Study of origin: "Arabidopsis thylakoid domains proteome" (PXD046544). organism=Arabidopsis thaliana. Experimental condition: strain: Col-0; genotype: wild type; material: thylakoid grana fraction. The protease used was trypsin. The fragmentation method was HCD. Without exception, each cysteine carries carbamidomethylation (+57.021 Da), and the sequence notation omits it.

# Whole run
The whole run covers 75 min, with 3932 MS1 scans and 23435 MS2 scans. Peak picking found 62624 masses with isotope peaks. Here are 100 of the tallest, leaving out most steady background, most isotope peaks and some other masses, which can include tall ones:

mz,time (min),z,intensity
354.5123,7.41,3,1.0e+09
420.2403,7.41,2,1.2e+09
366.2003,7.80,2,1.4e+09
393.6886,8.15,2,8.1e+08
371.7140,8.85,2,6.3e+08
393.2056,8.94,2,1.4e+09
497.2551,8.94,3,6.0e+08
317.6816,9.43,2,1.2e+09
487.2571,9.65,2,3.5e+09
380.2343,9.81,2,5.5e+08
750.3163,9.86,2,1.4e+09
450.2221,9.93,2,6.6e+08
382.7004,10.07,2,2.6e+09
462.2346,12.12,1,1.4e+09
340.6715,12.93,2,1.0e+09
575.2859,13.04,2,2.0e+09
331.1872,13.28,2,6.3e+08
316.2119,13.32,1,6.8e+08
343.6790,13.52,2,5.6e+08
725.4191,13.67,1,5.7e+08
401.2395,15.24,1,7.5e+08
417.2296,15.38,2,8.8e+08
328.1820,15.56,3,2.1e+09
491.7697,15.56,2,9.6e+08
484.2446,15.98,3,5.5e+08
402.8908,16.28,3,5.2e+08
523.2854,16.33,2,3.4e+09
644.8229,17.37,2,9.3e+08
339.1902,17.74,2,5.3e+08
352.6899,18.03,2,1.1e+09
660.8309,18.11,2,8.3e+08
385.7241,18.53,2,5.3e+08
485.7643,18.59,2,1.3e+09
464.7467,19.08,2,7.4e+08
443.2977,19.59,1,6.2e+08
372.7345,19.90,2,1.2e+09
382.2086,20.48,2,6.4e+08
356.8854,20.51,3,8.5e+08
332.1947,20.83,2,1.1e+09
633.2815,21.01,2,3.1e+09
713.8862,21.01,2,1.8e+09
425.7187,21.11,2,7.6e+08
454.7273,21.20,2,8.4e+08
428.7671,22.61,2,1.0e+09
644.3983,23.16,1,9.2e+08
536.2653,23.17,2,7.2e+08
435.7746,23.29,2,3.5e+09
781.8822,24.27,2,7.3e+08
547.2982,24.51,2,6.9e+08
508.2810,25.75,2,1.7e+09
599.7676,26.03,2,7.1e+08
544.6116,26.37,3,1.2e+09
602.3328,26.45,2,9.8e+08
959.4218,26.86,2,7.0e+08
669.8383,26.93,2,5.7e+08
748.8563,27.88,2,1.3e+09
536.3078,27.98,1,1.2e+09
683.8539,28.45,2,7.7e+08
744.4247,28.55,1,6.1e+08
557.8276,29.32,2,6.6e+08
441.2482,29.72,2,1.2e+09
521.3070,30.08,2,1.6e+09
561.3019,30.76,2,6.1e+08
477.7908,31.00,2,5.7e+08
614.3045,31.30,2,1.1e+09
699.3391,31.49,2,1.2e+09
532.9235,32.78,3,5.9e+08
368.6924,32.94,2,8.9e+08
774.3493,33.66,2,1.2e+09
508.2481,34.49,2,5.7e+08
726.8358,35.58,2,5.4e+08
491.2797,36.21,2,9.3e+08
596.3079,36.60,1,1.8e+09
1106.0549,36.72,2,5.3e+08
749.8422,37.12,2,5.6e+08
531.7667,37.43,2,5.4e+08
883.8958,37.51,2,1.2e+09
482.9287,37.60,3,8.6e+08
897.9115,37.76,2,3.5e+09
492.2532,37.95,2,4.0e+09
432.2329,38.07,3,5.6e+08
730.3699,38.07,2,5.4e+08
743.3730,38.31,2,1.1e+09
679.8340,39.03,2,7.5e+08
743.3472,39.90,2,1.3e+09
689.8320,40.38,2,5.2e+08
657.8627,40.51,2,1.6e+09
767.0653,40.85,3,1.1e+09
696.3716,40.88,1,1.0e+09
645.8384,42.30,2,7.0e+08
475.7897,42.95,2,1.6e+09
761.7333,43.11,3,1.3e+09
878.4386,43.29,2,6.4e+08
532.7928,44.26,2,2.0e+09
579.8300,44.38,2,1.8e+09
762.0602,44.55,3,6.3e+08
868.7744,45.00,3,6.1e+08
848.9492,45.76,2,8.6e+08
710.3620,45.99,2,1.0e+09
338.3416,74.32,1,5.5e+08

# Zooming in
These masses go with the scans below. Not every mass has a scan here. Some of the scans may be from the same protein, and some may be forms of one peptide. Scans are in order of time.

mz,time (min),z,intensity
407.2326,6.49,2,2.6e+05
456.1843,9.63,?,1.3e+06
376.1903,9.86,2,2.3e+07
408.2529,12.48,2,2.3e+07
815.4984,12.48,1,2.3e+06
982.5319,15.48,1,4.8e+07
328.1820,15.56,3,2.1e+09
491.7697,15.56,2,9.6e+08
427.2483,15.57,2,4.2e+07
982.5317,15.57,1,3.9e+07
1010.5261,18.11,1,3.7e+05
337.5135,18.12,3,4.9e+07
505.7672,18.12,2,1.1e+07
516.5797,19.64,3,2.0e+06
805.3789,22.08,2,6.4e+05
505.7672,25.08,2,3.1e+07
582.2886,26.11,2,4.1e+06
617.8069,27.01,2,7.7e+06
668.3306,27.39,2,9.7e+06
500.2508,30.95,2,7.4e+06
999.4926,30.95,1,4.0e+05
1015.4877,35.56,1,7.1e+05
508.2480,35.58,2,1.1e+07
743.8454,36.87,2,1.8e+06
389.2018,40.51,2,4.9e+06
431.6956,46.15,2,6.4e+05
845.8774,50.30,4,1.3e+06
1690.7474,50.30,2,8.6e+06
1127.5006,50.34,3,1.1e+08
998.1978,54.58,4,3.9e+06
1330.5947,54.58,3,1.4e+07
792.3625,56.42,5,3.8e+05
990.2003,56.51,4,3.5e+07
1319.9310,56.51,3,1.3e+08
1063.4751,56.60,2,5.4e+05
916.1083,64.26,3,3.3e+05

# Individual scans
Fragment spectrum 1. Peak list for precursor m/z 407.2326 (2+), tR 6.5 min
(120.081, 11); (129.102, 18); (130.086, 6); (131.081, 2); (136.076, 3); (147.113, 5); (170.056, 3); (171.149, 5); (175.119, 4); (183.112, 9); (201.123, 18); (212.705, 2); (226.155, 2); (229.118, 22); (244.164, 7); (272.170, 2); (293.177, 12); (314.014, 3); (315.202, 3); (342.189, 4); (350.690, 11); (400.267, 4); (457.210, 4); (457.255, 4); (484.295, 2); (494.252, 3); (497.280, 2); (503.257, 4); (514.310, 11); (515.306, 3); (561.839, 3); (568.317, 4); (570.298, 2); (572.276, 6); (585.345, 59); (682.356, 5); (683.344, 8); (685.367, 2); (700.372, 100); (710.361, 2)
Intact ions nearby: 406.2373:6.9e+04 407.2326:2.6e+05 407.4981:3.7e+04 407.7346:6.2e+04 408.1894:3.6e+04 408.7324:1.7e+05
Marked peaks:
147.113: y1+
244.164: y2+
400.267: y3+
514.310: y4+
585.345: y5+
293.177: y5++
700.372: y6+
350.690: y6++
229.118: b2+
570.298: b5+
129.102: y1-H2O+
130.086: y1-NH3+
226.155: y2-H2O+
497.280: y4-NH3+
568.317: y5-NH3+
682.356: y6-H2O+
683.344: y6-NH3+
201.123: a2+
342.189: internal-ANR
Best match: IDANRPK
Estimated confidence: 0.99

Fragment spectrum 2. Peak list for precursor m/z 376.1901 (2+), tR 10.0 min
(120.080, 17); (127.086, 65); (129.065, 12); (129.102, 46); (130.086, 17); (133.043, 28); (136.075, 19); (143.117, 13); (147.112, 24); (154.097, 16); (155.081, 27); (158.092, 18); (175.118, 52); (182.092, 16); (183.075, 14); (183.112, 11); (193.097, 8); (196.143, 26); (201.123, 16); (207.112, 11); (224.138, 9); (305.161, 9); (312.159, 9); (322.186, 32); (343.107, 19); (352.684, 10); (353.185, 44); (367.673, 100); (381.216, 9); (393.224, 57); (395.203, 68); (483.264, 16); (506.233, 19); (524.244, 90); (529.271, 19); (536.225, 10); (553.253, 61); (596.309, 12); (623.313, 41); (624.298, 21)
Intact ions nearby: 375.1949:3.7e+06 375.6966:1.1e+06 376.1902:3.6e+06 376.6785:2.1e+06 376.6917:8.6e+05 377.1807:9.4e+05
Marked peaks:
175.118: y1+
395.203: y3+
524.244: y4+
623.313: y5+
312.159: y5++
129.065: b2+
158.092: y1-NH3+
506.233: y4-H2O+
367.673: prec-NH3++
136.075: immonium Y
Best match: GAVEGYR
Estimated confidence: 0.95

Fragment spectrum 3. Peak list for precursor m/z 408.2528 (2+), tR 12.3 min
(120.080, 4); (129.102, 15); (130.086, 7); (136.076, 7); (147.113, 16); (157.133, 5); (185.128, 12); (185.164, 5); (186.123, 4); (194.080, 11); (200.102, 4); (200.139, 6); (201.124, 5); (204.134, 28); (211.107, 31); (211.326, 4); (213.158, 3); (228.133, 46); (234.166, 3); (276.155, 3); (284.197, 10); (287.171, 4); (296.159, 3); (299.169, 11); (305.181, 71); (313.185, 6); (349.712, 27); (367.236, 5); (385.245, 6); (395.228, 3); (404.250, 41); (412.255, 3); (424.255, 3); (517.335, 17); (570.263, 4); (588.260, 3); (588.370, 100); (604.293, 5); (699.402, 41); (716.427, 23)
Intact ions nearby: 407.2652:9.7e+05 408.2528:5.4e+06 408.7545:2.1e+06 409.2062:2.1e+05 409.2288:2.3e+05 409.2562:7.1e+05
Marked peaks:
147.113: y1+
204.134: y2+
305.181: y3+
404.250: y4+
517.335: y5+
588.370: y6+
716.427: y7+
228.133: b2+
299.169: b3+
412.255: b4+
129.102: y1-H2O+
130.086: y1-NH3+
186.123: y2-H2O+
287.171: y3-H2O+
699.402: y7-NH3+
349.712: y7-H2O++
211.107: b2-NH3+
395.228: b4-NH3+
200.139: a2+
157.133: internal-AI-CO
185.128: internal-AI
185.164: internal-IV-CO
200.102: internal-QA
201.124: internal-VT
213.158: internal-IV
284.197: internal-AIV
313.185: internal-QAI
385.245: internal-AIVT
Best match: VQAIVTGK
Estimated confidence: 0.99

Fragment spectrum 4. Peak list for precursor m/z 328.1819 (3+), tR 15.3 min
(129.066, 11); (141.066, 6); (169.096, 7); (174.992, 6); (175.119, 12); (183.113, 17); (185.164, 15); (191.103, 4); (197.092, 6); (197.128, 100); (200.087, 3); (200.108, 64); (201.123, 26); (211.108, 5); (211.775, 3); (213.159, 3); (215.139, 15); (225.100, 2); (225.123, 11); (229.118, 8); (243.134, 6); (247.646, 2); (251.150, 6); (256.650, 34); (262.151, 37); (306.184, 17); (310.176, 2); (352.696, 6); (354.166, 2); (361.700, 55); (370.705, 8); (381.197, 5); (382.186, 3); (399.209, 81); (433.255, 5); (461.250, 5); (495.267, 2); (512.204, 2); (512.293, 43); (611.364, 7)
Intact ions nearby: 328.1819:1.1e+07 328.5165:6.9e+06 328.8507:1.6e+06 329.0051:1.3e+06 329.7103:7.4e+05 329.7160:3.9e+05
Marked peaks:
175.119: y1+
262.151: y2+
399.209: y3+
200.108: y3++
512.293: y4+
256.650: y4++
611.364: y5+
306.184: y5++
370.705: y6++
243.134: b2+
381.197: y3-H2O+
382.186: y3-NH3+
191.103: y3-H2O++
495.267: y4-NH3+
247.646: y4-H2O++
361.700: y6-H2O++
225.123: b2-H2O+
354.166: b3-H2O+
215.139: a2+
185.164: internal-VI-CO
201.123: internal-EV-CO
211.108: internal-EV-H2O
213.159: internal-VI
225.100: internal-HS
229.118: internal-EV
251.150: internal-IH
Best match: ELEVIHSR
Estimated confidence: 0.99

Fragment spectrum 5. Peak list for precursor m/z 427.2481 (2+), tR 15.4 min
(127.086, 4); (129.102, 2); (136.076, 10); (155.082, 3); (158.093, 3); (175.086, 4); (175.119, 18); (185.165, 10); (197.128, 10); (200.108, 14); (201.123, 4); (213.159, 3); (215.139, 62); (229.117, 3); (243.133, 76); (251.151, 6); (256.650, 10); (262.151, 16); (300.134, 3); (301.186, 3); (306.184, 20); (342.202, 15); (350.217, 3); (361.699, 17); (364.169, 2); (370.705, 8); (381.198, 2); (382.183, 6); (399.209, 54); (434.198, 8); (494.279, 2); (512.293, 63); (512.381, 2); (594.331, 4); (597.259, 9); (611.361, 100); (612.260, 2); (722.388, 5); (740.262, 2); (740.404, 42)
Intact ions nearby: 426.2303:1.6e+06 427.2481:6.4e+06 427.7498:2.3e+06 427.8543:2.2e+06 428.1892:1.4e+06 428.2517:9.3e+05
Compared with scan 4, the neutral mass is about 129.04 Da lighter. The two peak together, so the shorter may have broken off the longer in the ion source. Recurring here: scan 4's y1+, y2+, y3+, y4+, y4++, y5+, y5++ and y6++.
Marked peaks:
175.119: y1+
262.151: y2+
399.209: y3+
512.293: y4+
256.650: y4++
611.361: y5+
306.184: y5++
740.404: y6+
370.705: y6++
243.133: b2+
342.202: b3+
158.093: y1-NH3+
381.198: y3-H2O+
382.183: y3-NH3+
494.279: y4-H2O+
594.331: y5-NH3+
722.388: y6-H2O+
361.699: y6-H2O++
215.139: a2+
185.165: internal-VI-CO
201.123: internal-EV-CO
213.159: internal-VI
229.117: internal-EV
251.151: internal-IH
350.217: internal-VIH
Best match: LEVIHSR
Estimated confidence: 0.99

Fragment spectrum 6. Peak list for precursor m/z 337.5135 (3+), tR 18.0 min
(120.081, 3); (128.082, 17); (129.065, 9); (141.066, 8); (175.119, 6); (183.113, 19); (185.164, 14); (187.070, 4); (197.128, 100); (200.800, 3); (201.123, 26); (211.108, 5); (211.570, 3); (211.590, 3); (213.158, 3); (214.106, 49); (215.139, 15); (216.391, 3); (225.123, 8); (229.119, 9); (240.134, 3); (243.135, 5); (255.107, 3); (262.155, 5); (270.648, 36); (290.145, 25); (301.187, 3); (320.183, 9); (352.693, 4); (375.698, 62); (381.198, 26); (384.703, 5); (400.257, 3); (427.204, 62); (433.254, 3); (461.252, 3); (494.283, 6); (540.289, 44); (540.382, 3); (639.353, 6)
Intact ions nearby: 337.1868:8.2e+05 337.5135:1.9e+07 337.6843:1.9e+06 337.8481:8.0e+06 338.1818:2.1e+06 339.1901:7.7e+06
Against scan 4, the neutral mass is about 27.99 Da heavier. Recurring here: that scan's b2+ and y1+. Moved by the same mass, divided by the ion's charge: that scan's y2+ to 290.145, y3+ to 427.204, y3++ to 214.106, y4+ to 540.289, y4++ to 270.648.
Marked peaks:
175.119: y1+
290.145: y2+
427.204: y3+
214.106: y3++
540.289: y4+
270.648: y4++
639.353: y5+
320.183: y5++
384.703: y6++
243.135: b2+
375.698: y6-H2O++
225.123: b2-H2O+
215.139: a2+
185.164: internal-VI-CO
201.123: internal-EV-CO
211.108: internal-EV-H2O
213.158: internal-VI
229.119: internal-EV
Best match: ELEVIHS[+27.9949]R
Estimated confidence: 0.90

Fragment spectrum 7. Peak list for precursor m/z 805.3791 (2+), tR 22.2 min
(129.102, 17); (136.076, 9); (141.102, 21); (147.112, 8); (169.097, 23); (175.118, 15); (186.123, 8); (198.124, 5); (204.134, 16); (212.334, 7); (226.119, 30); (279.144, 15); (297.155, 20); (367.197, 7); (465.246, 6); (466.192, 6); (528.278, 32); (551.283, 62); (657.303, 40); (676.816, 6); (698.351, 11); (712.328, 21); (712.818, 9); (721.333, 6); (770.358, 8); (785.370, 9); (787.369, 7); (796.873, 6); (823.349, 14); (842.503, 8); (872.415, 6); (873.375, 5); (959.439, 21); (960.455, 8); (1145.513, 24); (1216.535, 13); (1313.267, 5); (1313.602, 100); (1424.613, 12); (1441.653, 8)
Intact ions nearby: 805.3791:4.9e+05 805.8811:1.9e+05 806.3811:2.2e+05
Marked peaks:
147.112: y1+
204.134: y2+
367.197: y3+
551.283: y5+
698.351: y6+
785.370: y7+
872.415: y8+
959.439: y9+
1145.513: y11+
1216.535: y12+
1313.602: y13+
657.303: y13++
1441.653: y14+
721.333: y14++
169.097: b2+
297.155: b3+
465.246: b5+
129.102: y1-H2O+
186.123: y2-H2O+
1424.613: y14-NH3+
712.328: y14-H2O++
712.818: y14-NH3++
279.144: b3-H2O+
141.102: a2+
796.873: prec-NH3++
198.124: internal-PQ-CO
226.119: internal-PQ
136.076: immonium Y
Best match: APQPAGESSSFPSYGK
Estimated confidence: 0.99

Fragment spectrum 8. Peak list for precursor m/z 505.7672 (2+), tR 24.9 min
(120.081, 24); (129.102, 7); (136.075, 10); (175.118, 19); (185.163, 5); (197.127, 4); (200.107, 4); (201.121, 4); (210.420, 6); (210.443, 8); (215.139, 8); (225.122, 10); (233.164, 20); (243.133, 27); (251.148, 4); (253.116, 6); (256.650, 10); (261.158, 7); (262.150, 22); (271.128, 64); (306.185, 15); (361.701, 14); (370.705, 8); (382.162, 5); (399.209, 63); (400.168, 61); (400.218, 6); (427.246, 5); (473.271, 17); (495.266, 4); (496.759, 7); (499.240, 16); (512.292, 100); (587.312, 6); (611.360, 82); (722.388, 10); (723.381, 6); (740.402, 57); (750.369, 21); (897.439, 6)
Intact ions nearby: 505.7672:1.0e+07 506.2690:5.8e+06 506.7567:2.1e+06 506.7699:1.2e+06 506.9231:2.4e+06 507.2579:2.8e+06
Relative to scan 4, this peptide measures about 28.00 Da heavier. The peaks in common include that scan's y1+, y2+, y3+, y4+, y4++, y5+, y5++ and y6++. Moved by the same mass: scan 4's b2+ to 271.128.
Marked peaks:
175.118: y1+
262.150: y2+
399.209: y3+
512.292: y4+
256.650: y4++
611.360: y5+
306.185: y5++
740.402: y6+
370.705: y6++
427.246: y7++
271.128: b2+
400.168: b3+
499.240: b4+
495.266: y4-NH3+
722.388: y6-H2O+
723.381: y6-NH3+
361.701: y6-H2O++
253.116: b2-H2O+
382.162: b3-H2O+
243.133: a2+
496.759: prec-H2O++
251.148: internal-IH
Best match: [+27.9949]-ELEVIHSR
Estimated confidence: 0.90

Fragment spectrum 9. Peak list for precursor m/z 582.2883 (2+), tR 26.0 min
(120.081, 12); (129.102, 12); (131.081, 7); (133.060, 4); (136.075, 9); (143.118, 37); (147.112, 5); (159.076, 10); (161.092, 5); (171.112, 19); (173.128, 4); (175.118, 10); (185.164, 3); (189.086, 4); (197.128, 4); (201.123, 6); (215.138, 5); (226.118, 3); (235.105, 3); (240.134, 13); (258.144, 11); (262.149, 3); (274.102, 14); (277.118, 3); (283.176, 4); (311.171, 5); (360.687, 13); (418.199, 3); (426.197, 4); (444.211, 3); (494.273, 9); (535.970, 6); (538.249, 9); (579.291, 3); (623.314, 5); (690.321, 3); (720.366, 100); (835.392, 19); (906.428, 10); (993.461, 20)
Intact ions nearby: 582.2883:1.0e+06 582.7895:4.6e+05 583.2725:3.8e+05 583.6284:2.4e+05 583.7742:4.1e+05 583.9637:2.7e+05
Marked peaks:
175.118: y1+
494.273: y4+
623.314: y5+
720.366: y6+
360.687: y6++
835.392: y7+
418.199: y7++
906.428: y8+
993.461: y9+
171.112: b2+
258.144: b3+
444.211: b5+
240.134: b3-H2O+
311.171: b4-H2O+
426.197: b5-H2O+
143.118: a2+
131.081: internal-SA-CO
159.076: internal-SA
173.128: internal-LS-CO
201.123: internal-LS
274.102: internal-SAD
120.081: immonium F
Best match: GLSADPETFAR
Estimated confidence: 0.99

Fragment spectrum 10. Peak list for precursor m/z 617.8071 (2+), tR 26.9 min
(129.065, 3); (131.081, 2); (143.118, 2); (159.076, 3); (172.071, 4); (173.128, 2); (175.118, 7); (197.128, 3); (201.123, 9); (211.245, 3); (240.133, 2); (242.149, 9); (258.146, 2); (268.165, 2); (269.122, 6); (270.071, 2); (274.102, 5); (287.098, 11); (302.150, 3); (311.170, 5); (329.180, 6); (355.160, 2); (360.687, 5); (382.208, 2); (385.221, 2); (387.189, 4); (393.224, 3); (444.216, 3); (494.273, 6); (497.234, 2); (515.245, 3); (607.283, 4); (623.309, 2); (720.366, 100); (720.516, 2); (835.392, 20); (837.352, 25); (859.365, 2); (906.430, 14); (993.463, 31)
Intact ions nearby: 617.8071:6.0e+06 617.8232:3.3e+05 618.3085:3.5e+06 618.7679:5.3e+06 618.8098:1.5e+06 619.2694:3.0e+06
Compared with scan 9, the neutral mass is about 71.04 Da heavier. The peaks in common include scan 9's y1+, y4+, y5+, y6+, y6++, y7+, y8+ and y9+. Shifted by that mass: scan 9's b2+ to 242.149 (b3+ here), b3+ to 329.180 (b4+ here), b5+ to 515.245 (b6+ here).
Marked peaks:
175.118: y1+
393.224: y3+
494.273: y4+
623.309: y5+
720.366: y6+
360.687: y6++
835.392: y7+
906.430: y8+
993.463: y9+
497.234: y9++
129.065: b2+
242.149: b3+
329.180: b4+
515.245: b6+
311.170: b4-H2O+
382.208: b5-H2O+
131.081: internal-SA-CO
159.076: internal-SA
173.128: internal-LS-CO
201.123: internal-LS
240.133: internal-GLS-H2O
258.146: internal-GLS
274.102: internal-SAD
387.189: internal-LSAD
Best match: AGLSADPETFAR
Estimated confidence: 0.99

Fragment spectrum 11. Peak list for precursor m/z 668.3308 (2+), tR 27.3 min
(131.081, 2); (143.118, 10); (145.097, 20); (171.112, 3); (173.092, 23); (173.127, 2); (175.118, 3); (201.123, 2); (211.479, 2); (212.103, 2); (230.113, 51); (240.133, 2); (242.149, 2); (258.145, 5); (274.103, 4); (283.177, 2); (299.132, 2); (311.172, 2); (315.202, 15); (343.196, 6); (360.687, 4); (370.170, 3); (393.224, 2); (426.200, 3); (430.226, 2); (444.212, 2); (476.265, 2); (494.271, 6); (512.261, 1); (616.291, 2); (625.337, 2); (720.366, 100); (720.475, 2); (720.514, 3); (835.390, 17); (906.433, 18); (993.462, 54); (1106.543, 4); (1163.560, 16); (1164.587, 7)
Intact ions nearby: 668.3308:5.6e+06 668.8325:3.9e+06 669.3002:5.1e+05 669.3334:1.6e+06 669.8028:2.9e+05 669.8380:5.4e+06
Relative to scan 10, this peptide measures about 101.05 Da heavier. The peaks in common include scan 10's y1+, y3+, y4+, y6+, y6++, y7+, y8+ and y9+. Shifted by that mass: scan 10's b2+ to 230.113 (b3+ here), b3+ to 343.196 (b4+ here), b4+ to 430.226 (b5+ here), b6+ to 616.291 (b7+ here).
Marked peaks:
175.118: y1+
393.224: y3+
494.271: y4+
720.366: y6+
360.687: y6++
835.390: y7+
906.433: y8+
993.462: y9+
1106.543: y10+
1163.560: y11+
173.092: b2+
230.113: b3+
343.196: b4+
430.226: b5+
616.291: b7+
476.265: y4-H2O+
212.103: b3-H2O+
145.097: a2+
315.202: a4+
143.118: internal-GL-CO
171.112: internal-GL
173.127: internal-LS-CO
201.123: internal-LS
240.133: internal-GLS-H2O
242.149: internal-AGL
258.145: internal-GLS
274.103: internal-SAD
Best match: TAGLSADPETFAR
Estimated confidence: 0.99

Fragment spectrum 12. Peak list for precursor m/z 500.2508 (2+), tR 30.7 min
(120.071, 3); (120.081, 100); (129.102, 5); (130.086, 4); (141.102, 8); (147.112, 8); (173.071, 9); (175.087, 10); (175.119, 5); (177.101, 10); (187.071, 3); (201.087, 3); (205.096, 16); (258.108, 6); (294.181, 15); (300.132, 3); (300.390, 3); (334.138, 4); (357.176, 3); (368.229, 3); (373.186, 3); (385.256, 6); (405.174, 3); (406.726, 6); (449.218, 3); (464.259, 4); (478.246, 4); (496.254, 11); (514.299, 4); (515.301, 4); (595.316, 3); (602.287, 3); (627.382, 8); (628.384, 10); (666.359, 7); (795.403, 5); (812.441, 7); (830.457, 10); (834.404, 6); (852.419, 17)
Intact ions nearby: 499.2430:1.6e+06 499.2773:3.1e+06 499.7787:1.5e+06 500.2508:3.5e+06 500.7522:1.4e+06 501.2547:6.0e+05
Marked peaks:
147.112: y1+
294.181: y2+
496.254: y3+
595.316: y4+
666.359: y5+
795.403: y6+
852.419: y7+
205.096: b2+
334.138: b3+
405.174: b4+
129.102: y1-H2O+
130.086: y1-NH3+
478.246: y3-H2O+
834.404: y7-H2O+
177.101: a2+
187.071: internal-GE
201.087: internal-EA
258.108: internal-GEA
357.176: internal-GEAV
373.186: internal-AVW[+15.9949]
449.218: internal-VW[+15.9949]F
120.081: immonium F
Best match: FGEAVW[+15.9949]FK
Estimated confidence: 0.90

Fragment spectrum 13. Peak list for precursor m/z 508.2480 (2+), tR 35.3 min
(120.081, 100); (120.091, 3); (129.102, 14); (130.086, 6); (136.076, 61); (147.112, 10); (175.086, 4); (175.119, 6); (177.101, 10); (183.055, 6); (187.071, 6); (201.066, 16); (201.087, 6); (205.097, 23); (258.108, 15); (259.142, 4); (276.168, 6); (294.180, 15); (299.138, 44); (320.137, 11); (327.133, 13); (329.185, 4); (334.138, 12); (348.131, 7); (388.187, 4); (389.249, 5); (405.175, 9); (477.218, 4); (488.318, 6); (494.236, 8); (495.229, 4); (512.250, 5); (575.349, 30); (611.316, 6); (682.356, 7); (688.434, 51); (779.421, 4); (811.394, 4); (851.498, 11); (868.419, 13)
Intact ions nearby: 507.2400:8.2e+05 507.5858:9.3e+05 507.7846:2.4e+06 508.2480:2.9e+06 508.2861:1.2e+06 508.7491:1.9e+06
Relative to scan 12, this peptide measures about 15.99 Da heavier. Shared peaks include that scan's b2+, b3+, b4+, y1+ and y2+. Moved by the same mass: scan 12's y3+ to 512.250, y4+ to 611.316, y5+ to 682.356, y6+ to 811.394, y7+ to 868.419.
Marked peaks:
147.112: y1+
294.180: y2+
512.250: y3+
611.316: y4+
682.356: y5+
811.394: y6+
868.419: y7+
205.097: b2+
334.138: b3+
405.175: b4+
129.102: y1-H2O+
130.086: y1-NH3+
276.168: y2-H2O+
494.236: y3-H2O+
495.229: y3-NH3+
177.101: a2+
258.108: internal-GEA
120.081: immonium F
Best match: FGEAVW[+31.9898]FK
Estimated confidence: 0.90

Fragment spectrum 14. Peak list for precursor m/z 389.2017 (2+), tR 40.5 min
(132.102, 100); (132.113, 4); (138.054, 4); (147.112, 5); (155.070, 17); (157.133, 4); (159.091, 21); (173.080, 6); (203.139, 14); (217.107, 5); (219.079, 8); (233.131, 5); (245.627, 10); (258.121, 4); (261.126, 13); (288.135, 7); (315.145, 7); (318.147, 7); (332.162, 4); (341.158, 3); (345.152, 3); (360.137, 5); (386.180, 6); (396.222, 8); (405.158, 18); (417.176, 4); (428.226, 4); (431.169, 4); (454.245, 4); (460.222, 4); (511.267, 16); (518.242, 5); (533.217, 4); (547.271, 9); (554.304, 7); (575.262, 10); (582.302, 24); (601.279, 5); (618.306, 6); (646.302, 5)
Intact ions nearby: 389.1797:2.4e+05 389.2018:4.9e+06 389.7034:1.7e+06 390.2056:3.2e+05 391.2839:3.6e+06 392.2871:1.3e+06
Marked peaks:
132.102: y1+
203.139: y2+
258.121: b2+
405.158: b3+
518.242: b4+
575.262: b5+
646.302: b6+
341.158: b3-CH4SO+
454.245: b4-CH4SO+
511.267: b5-CH4SO+
582.302: b6-CH4SO+
547.271: a5+
618.306: a6+
219.079: internal-AM[+15.9949]
233.131: internal-M[+15.9949]L-CO
261.126: internal-M[+15.9949]L
318.147: internal-M[+15.9949]LG
332.162: internal-AM[+15.9949]L
159.091: immonium W
Best match: WAM[+15.9949]LGAL
Estimated confidence: 0.95

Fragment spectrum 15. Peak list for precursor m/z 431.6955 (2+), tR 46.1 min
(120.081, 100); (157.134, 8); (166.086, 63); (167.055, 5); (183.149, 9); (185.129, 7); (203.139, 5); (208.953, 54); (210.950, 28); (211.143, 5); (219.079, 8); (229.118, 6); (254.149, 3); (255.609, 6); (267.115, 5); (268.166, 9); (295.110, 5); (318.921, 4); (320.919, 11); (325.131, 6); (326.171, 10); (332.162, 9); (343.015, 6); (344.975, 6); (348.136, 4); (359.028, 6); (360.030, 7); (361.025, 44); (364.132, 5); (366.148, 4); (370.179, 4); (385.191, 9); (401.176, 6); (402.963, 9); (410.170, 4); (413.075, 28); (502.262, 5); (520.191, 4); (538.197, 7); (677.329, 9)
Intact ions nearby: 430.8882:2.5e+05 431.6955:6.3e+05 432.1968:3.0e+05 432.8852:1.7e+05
Marked peaks:
166.086: y1+
185.129: b2+
332.162: b3+
366.148: y3-H2O+
268.166: b3-CH4SO+
502.262: b5-CH4SO+
157.134: a2+
120.081: immonium F
Best match: LAM[+15.9949]FSMF
Estimated confidence: 0.80

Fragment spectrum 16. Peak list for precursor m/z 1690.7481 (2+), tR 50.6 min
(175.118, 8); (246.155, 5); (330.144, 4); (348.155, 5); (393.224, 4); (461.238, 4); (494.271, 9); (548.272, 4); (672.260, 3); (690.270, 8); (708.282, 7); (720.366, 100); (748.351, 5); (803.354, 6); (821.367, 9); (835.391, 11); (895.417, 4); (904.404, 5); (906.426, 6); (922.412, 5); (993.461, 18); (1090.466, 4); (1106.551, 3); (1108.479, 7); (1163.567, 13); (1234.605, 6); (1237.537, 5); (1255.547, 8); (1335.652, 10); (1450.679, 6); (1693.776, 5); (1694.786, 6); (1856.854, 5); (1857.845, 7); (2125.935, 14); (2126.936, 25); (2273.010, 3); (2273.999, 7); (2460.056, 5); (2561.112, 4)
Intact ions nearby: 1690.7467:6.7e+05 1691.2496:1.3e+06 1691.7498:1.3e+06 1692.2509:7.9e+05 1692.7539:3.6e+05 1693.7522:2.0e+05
Compared with scan 11, this peptide measures about 2044.83 Da heavier. Recurring here: that scan's y3+, y4+, y6+, y7+, y8+, y9+, y10+ and y11+.
Marked peaks:
175.118: y1+
246.155: y2+
393.224: y3+
494.271: y4+
720.366: y6+
835.391: y7+
906.426: y8+
993.461: y9+
1106.551: y10+
1163.567: y11+
1234.605: y12+
1335.652: y13+
1450.679: y14+
1693.776: y16+
1856.854: y17+
2125.935: y20+
2273.010: y21+
708.282: b7+
821.367: b8+
922.412: b9+
1108.479: b11+
1255.547: b12+
690.270: b7-H2O+
803.354: b8-H2O+
904.404: b9-H2O+
1090.466: b11-H2O+
1237.537: b12-H2O+
330.144: internal-PSY-H2O
348.155: internal-PSY
461.238: internal-PSYL
1694.786: y16+ iso1
1857.845: y17+ iso1
2126.936: y20+ iso1
2273.999: y21+ iso1
Best match: SGESPSYLTGEFPGDYGWDTAGLSADPETFAR
Estimated confidence: 0.99

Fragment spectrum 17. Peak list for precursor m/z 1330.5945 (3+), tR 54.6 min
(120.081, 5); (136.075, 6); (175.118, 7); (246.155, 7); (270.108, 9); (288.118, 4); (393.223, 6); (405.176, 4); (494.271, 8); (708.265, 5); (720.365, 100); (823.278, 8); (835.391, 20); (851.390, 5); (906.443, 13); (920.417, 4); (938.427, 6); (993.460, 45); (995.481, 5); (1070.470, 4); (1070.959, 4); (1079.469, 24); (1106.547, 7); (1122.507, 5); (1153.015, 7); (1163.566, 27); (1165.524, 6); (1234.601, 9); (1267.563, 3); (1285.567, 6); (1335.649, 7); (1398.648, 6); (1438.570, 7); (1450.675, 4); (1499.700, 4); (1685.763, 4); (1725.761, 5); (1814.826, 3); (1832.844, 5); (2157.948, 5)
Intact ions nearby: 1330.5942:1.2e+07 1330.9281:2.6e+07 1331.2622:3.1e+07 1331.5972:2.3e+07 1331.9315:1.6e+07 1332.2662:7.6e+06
Against scan 16, the neutral mass is about 609.28 Da heavier. Shared peaks include that scan's y6+, y7+, y9+, y10+, y11+, y12+, y13+ and y14+.
Marked peaks:
175.118: y1+
246.155: y2+
393.223: y3+
494.271: y4+
720.365: y6+
835.391: y7+
993.460: y9+
1106.547: y10+
1163.566: y11+
1234.601: y12+
1335.649: y13+
1450.675: y14+
1725.761: y16+
1079.469: y20++
851.390: b8+
938.427: b9+
1122.507: b11+
1285.567: b12+
1398.648: b13+
1499.700: b14+
1685.763: b16+
1832.844: b17+
1070.470: y20-H2O++
1070.959: y20-NH3++
920.417: b9-H2O+
1267.563: b12-H2O+
1814.826: b17-H2O+
270.108: internal-PGD
288.118: internal-TGE
708.265: internal-PGDYGW[+31.9898]
120.081: immonium F
136.075: immonium Y
Best match: YLGPFSGESPSYLTGEFPGDYGW[+31.9898]DTAGLSADPETFAR
Estimated confidence: 0.85

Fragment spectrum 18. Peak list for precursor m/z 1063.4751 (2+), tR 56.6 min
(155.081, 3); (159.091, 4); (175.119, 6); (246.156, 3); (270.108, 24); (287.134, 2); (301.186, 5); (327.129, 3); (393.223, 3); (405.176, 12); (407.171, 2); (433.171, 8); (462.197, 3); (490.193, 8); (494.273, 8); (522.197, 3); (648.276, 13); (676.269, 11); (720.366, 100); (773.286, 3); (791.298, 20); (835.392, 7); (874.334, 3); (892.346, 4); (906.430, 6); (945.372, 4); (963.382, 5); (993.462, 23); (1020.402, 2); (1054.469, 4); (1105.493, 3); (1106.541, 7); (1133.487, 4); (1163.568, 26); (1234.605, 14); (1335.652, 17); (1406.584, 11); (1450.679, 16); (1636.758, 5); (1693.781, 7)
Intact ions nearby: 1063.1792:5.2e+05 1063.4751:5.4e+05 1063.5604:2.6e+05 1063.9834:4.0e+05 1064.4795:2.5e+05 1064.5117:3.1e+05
Compared with scan 11, the neutral mass is about 790.29 Da heavier. Shared peaks include scan 11's y3+, y4+, y6+, y7+, y8+, y9+, y10+ and y11+. Shifted by that mass: scan 11's b2+ to 963.382 (b9+ here), b3+ to 1020.402 (b10+ here), b4+ to 1133.487 (b11+ here), b7+ to 1406.584 (b14+ here).
Marked peaks:
175.119: y1+
246.156: y2+
393.223: y3+
494.273: y4+
720.366: y6+
835.392: y7+
906.430: y8+
993.462: y9+
1106.541: y10+
1163.568: y11+
1234.605: y12+
1335.652: y13+
1450.679: y14+
1636.758: y15+
1693.781: y16+
155.081: b2+
270.108: b3+
433.171: b4+
490.193: b5+
676.269: b6+
791.298: b7+
892.346: b8+
963.382: b9+
1020.402: b10+
1133.487: b11+
1406.584: b14+
773.286: b7-H2O+
874.334: b8-H2O+
945.372: b9-H2O+
405.176: a4+
462.197: a5+
648.276: a6+
1105.493: a11+
1054.469: prec-H2O++
407.171: internal-YGW
522.197: internal-DYGW
159.091: immonium W
Best match: PGDYGWDTAGLSADPETFAR
Estimated confidence: 0.99

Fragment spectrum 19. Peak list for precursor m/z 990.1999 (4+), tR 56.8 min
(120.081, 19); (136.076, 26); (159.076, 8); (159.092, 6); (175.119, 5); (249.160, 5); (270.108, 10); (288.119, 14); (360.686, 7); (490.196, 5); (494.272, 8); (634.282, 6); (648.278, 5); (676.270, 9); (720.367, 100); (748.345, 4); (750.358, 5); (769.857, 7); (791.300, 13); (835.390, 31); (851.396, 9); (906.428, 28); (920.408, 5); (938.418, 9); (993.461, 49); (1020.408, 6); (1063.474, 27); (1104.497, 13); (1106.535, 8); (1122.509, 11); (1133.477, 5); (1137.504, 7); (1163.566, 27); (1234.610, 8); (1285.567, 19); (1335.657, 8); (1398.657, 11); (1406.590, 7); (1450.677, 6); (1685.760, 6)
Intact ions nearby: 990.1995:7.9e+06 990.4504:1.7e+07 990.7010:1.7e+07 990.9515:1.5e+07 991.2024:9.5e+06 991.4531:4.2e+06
Against scan 17, the neutral mass is about 31.99 Da lighter. Shared peaks include scan 17's y6+, y7+, y9+, y10+, y11+, y12+, y13+ and y14+. Shifted by that mass, divided by the ion's charge: that scan's y20++ to 1063.474.
Marked peaks:
175.119: y1+
494.272: y4+
720.367: y6+
360.686: y6++
835.390: y7+
906.428: y8+
993.461: y9+
1106.535: y10+
1163.566: y11+
1234.610: y12+
1335.657: y13+
1450.677: y14+
1063.474: y20++
851.396: b8+
938.418: b9+
1122.509: b11+
1285.567: b12+
1398.657: b13+
1685.760: b16+
920.408: b9-H2O+
1104.497: b11-H2O+
249.160: a2+
159.076: internal-TG
270.108: internal-PGD
288.119: internal-TGE
676.270: internal-PGDYGW
120.081: immonium F
136.076: immonium Y
159.092: immonium W
Best match: YLGPFSGESPSYLTGEFPGDYGWDTAGLSADPETFAR
Estimated confidence: 0.99

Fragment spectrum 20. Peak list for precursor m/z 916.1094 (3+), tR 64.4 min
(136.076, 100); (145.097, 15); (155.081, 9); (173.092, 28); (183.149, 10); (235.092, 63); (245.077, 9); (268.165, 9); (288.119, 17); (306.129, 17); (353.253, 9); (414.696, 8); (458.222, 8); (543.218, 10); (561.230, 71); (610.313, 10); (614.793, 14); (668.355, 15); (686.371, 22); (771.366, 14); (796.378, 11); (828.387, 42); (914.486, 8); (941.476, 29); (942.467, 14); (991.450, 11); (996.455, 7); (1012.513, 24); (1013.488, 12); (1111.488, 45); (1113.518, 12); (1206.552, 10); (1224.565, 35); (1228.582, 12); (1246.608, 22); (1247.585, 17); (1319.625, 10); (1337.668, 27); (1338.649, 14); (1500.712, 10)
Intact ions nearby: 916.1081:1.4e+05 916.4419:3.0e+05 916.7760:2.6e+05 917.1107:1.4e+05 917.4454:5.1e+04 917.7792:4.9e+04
Marked peaks:
235.092: y2+
306.129: y3+
686.371: y7+
1246.608: y13+
610.313: b7+
796.378: b9+
996.455: b11+
1111.488: b12+
1224.565: b13+
1337.668: b14+
1500.712: b15+
288.119: y3-H2O+
458.222: y5-H2O+
668.355: y7-H2O+
1228.582: y13-H2O+
1206.552: b13-H2O+
1319.625: b14-H2O+
145.097: internal-AT-CO
155.081: internal-GP
173.092: internal-AT
245.077: internal-ED
268.165: internal-GPL
561.230: internal-PGGSFD
136.076: immonium Y
Best match: VAGDGPLGEAEDLLYPGGSFDPLGLATD
Estimated confidence: 0.90

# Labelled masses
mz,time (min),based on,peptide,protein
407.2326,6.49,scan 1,IDANRPK,At5g35170
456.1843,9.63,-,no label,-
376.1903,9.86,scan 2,GAVEGYR,LHCB1.1 (or a close relative)
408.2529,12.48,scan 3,VQAIVTGK,LHCB1.1 (or a close relative)
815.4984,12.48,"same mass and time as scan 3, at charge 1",VQAIVTGK,LHCB1.1 (or a close relative)
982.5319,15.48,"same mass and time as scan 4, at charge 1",ELEVIHSR,LHCB1.1 (or a close relative)
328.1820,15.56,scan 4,ELEVIHSR,LHCB1.1 (or a close relative)
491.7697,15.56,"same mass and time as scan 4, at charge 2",ELEVIHSR,LHCB1.1 (or a close relative)
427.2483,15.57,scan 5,LEVIHSR,LHCB1.1 (or a close relative)
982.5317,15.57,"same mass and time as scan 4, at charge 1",ELEVIHSR,LHCB1.1 (or a close relative)
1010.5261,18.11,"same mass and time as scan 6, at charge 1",ELEVIHS[+27.9949]R,LHCB1.1 (or a close relative)
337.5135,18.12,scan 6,ELEVIHS[+27.9949]R,LHCB1.1 (or a close relative)
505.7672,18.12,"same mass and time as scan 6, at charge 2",ELEVIHS[+27.9949]R,LHCB1.1 (or a close relative)
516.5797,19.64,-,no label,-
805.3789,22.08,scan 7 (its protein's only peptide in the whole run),APQPAGESSSFPSYGK,PTAC12 (rests on one peptide)
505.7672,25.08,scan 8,[+27.9949]-ELEVIHSR,LHCB1.1 (or a close relative)
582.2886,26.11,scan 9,GLSADPETFAR,LHCB1.1 (or a close relative)
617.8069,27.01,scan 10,AGLSADPETFAR,LHCB1.1 (or a close relative)
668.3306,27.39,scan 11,TAGLSADPETFAR,LHCB1.1 (or a close relative)
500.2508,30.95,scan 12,FGEAVW[+15.9949]FK,LHCB1.1 (or a close relative)
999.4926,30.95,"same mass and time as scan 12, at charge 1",FGEAVW[+15.9949]FK,LHCB1.1 (or a close relative)
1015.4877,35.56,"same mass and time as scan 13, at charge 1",FGEAVW[+31.9898]FK,LHCB1.1 (or a close relative)
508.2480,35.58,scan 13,FGEAVW[+31.9898]FK,LHCB1.1 (or a close relative)
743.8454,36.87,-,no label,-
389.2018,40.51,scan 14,WAM[+15.9949]LGAL,LHCB1.1 (or a close relative)
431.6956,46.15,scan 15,LAM[+15.9949]FSMF (uncertain),"LHCB1.1 (or a close relative), if the peptide is right"
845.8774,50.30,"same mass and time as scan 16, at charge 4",SGESPSYLTGEFPGDYGWDTAGLSADPETFAR,LHCB1.1 (or a close relative)
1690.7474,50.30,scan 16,SGESPSYLTGEFPGDYGWDTAGLSADPETFAR,LHCB1.1 (or a close relative)
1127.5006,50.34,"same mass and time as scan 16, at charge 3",SGESPSYLTGEFPGDYGWDTAGLSADPETFAR,LHCB1.1 (or a close relative)
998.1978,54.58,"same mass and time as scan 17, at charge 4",YLGPFSGESPSYLTGEFPGDYGW[+31.9898]DTAGLSADPETFAR,LHCB1.1 (or a close relative)
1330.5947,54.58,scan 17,YLGPFSGESPSYLTGEFPGDYGW[+31.9898]DTAGLSADPETFAR,LHCB1.1 (or a close relative)
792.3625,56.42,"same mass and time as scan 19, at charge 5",YLGPFSGESPSYLTGEFPGDYGWDTAGLSADPETFAR,LHCB1.1 (or a close relative)
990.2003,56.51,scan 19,YLGPFSGESPSYLTGEFPGDYGWDTAGLSADPETFAR,LHCB1.1 (or a close relative)
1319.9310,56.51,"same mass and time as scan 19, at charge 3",YLGPFSGESPSYLTGEFPGDYGWDTAGLSADPETFAR,LHCB1.1 (or a close relative)
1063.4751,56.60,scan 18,PGDYGWDTAGLSADPETFAR,LHCB1.1 (or a close relative)
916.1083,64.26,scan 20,VAGDGPLGEAEDLLYPGGSFDPLGLATD,LHCB1.1 (or a close relative)

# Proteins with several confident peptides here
- Scans 2, 3, 4, 5, 6, 8, 9, 10, 11, 12, 13, 14, 16, 17, 18, 19 and 20: 13 peptides of Chlorophyll a-b binding protein 2, chloroplastic (LHCB1.1, P0CJ48). These scans cover residues 58-94, 97-111, 126-133, 170-204 and 231-238 of its 267 residues. Each could also come from a close relative. Scan 15 may belong here too.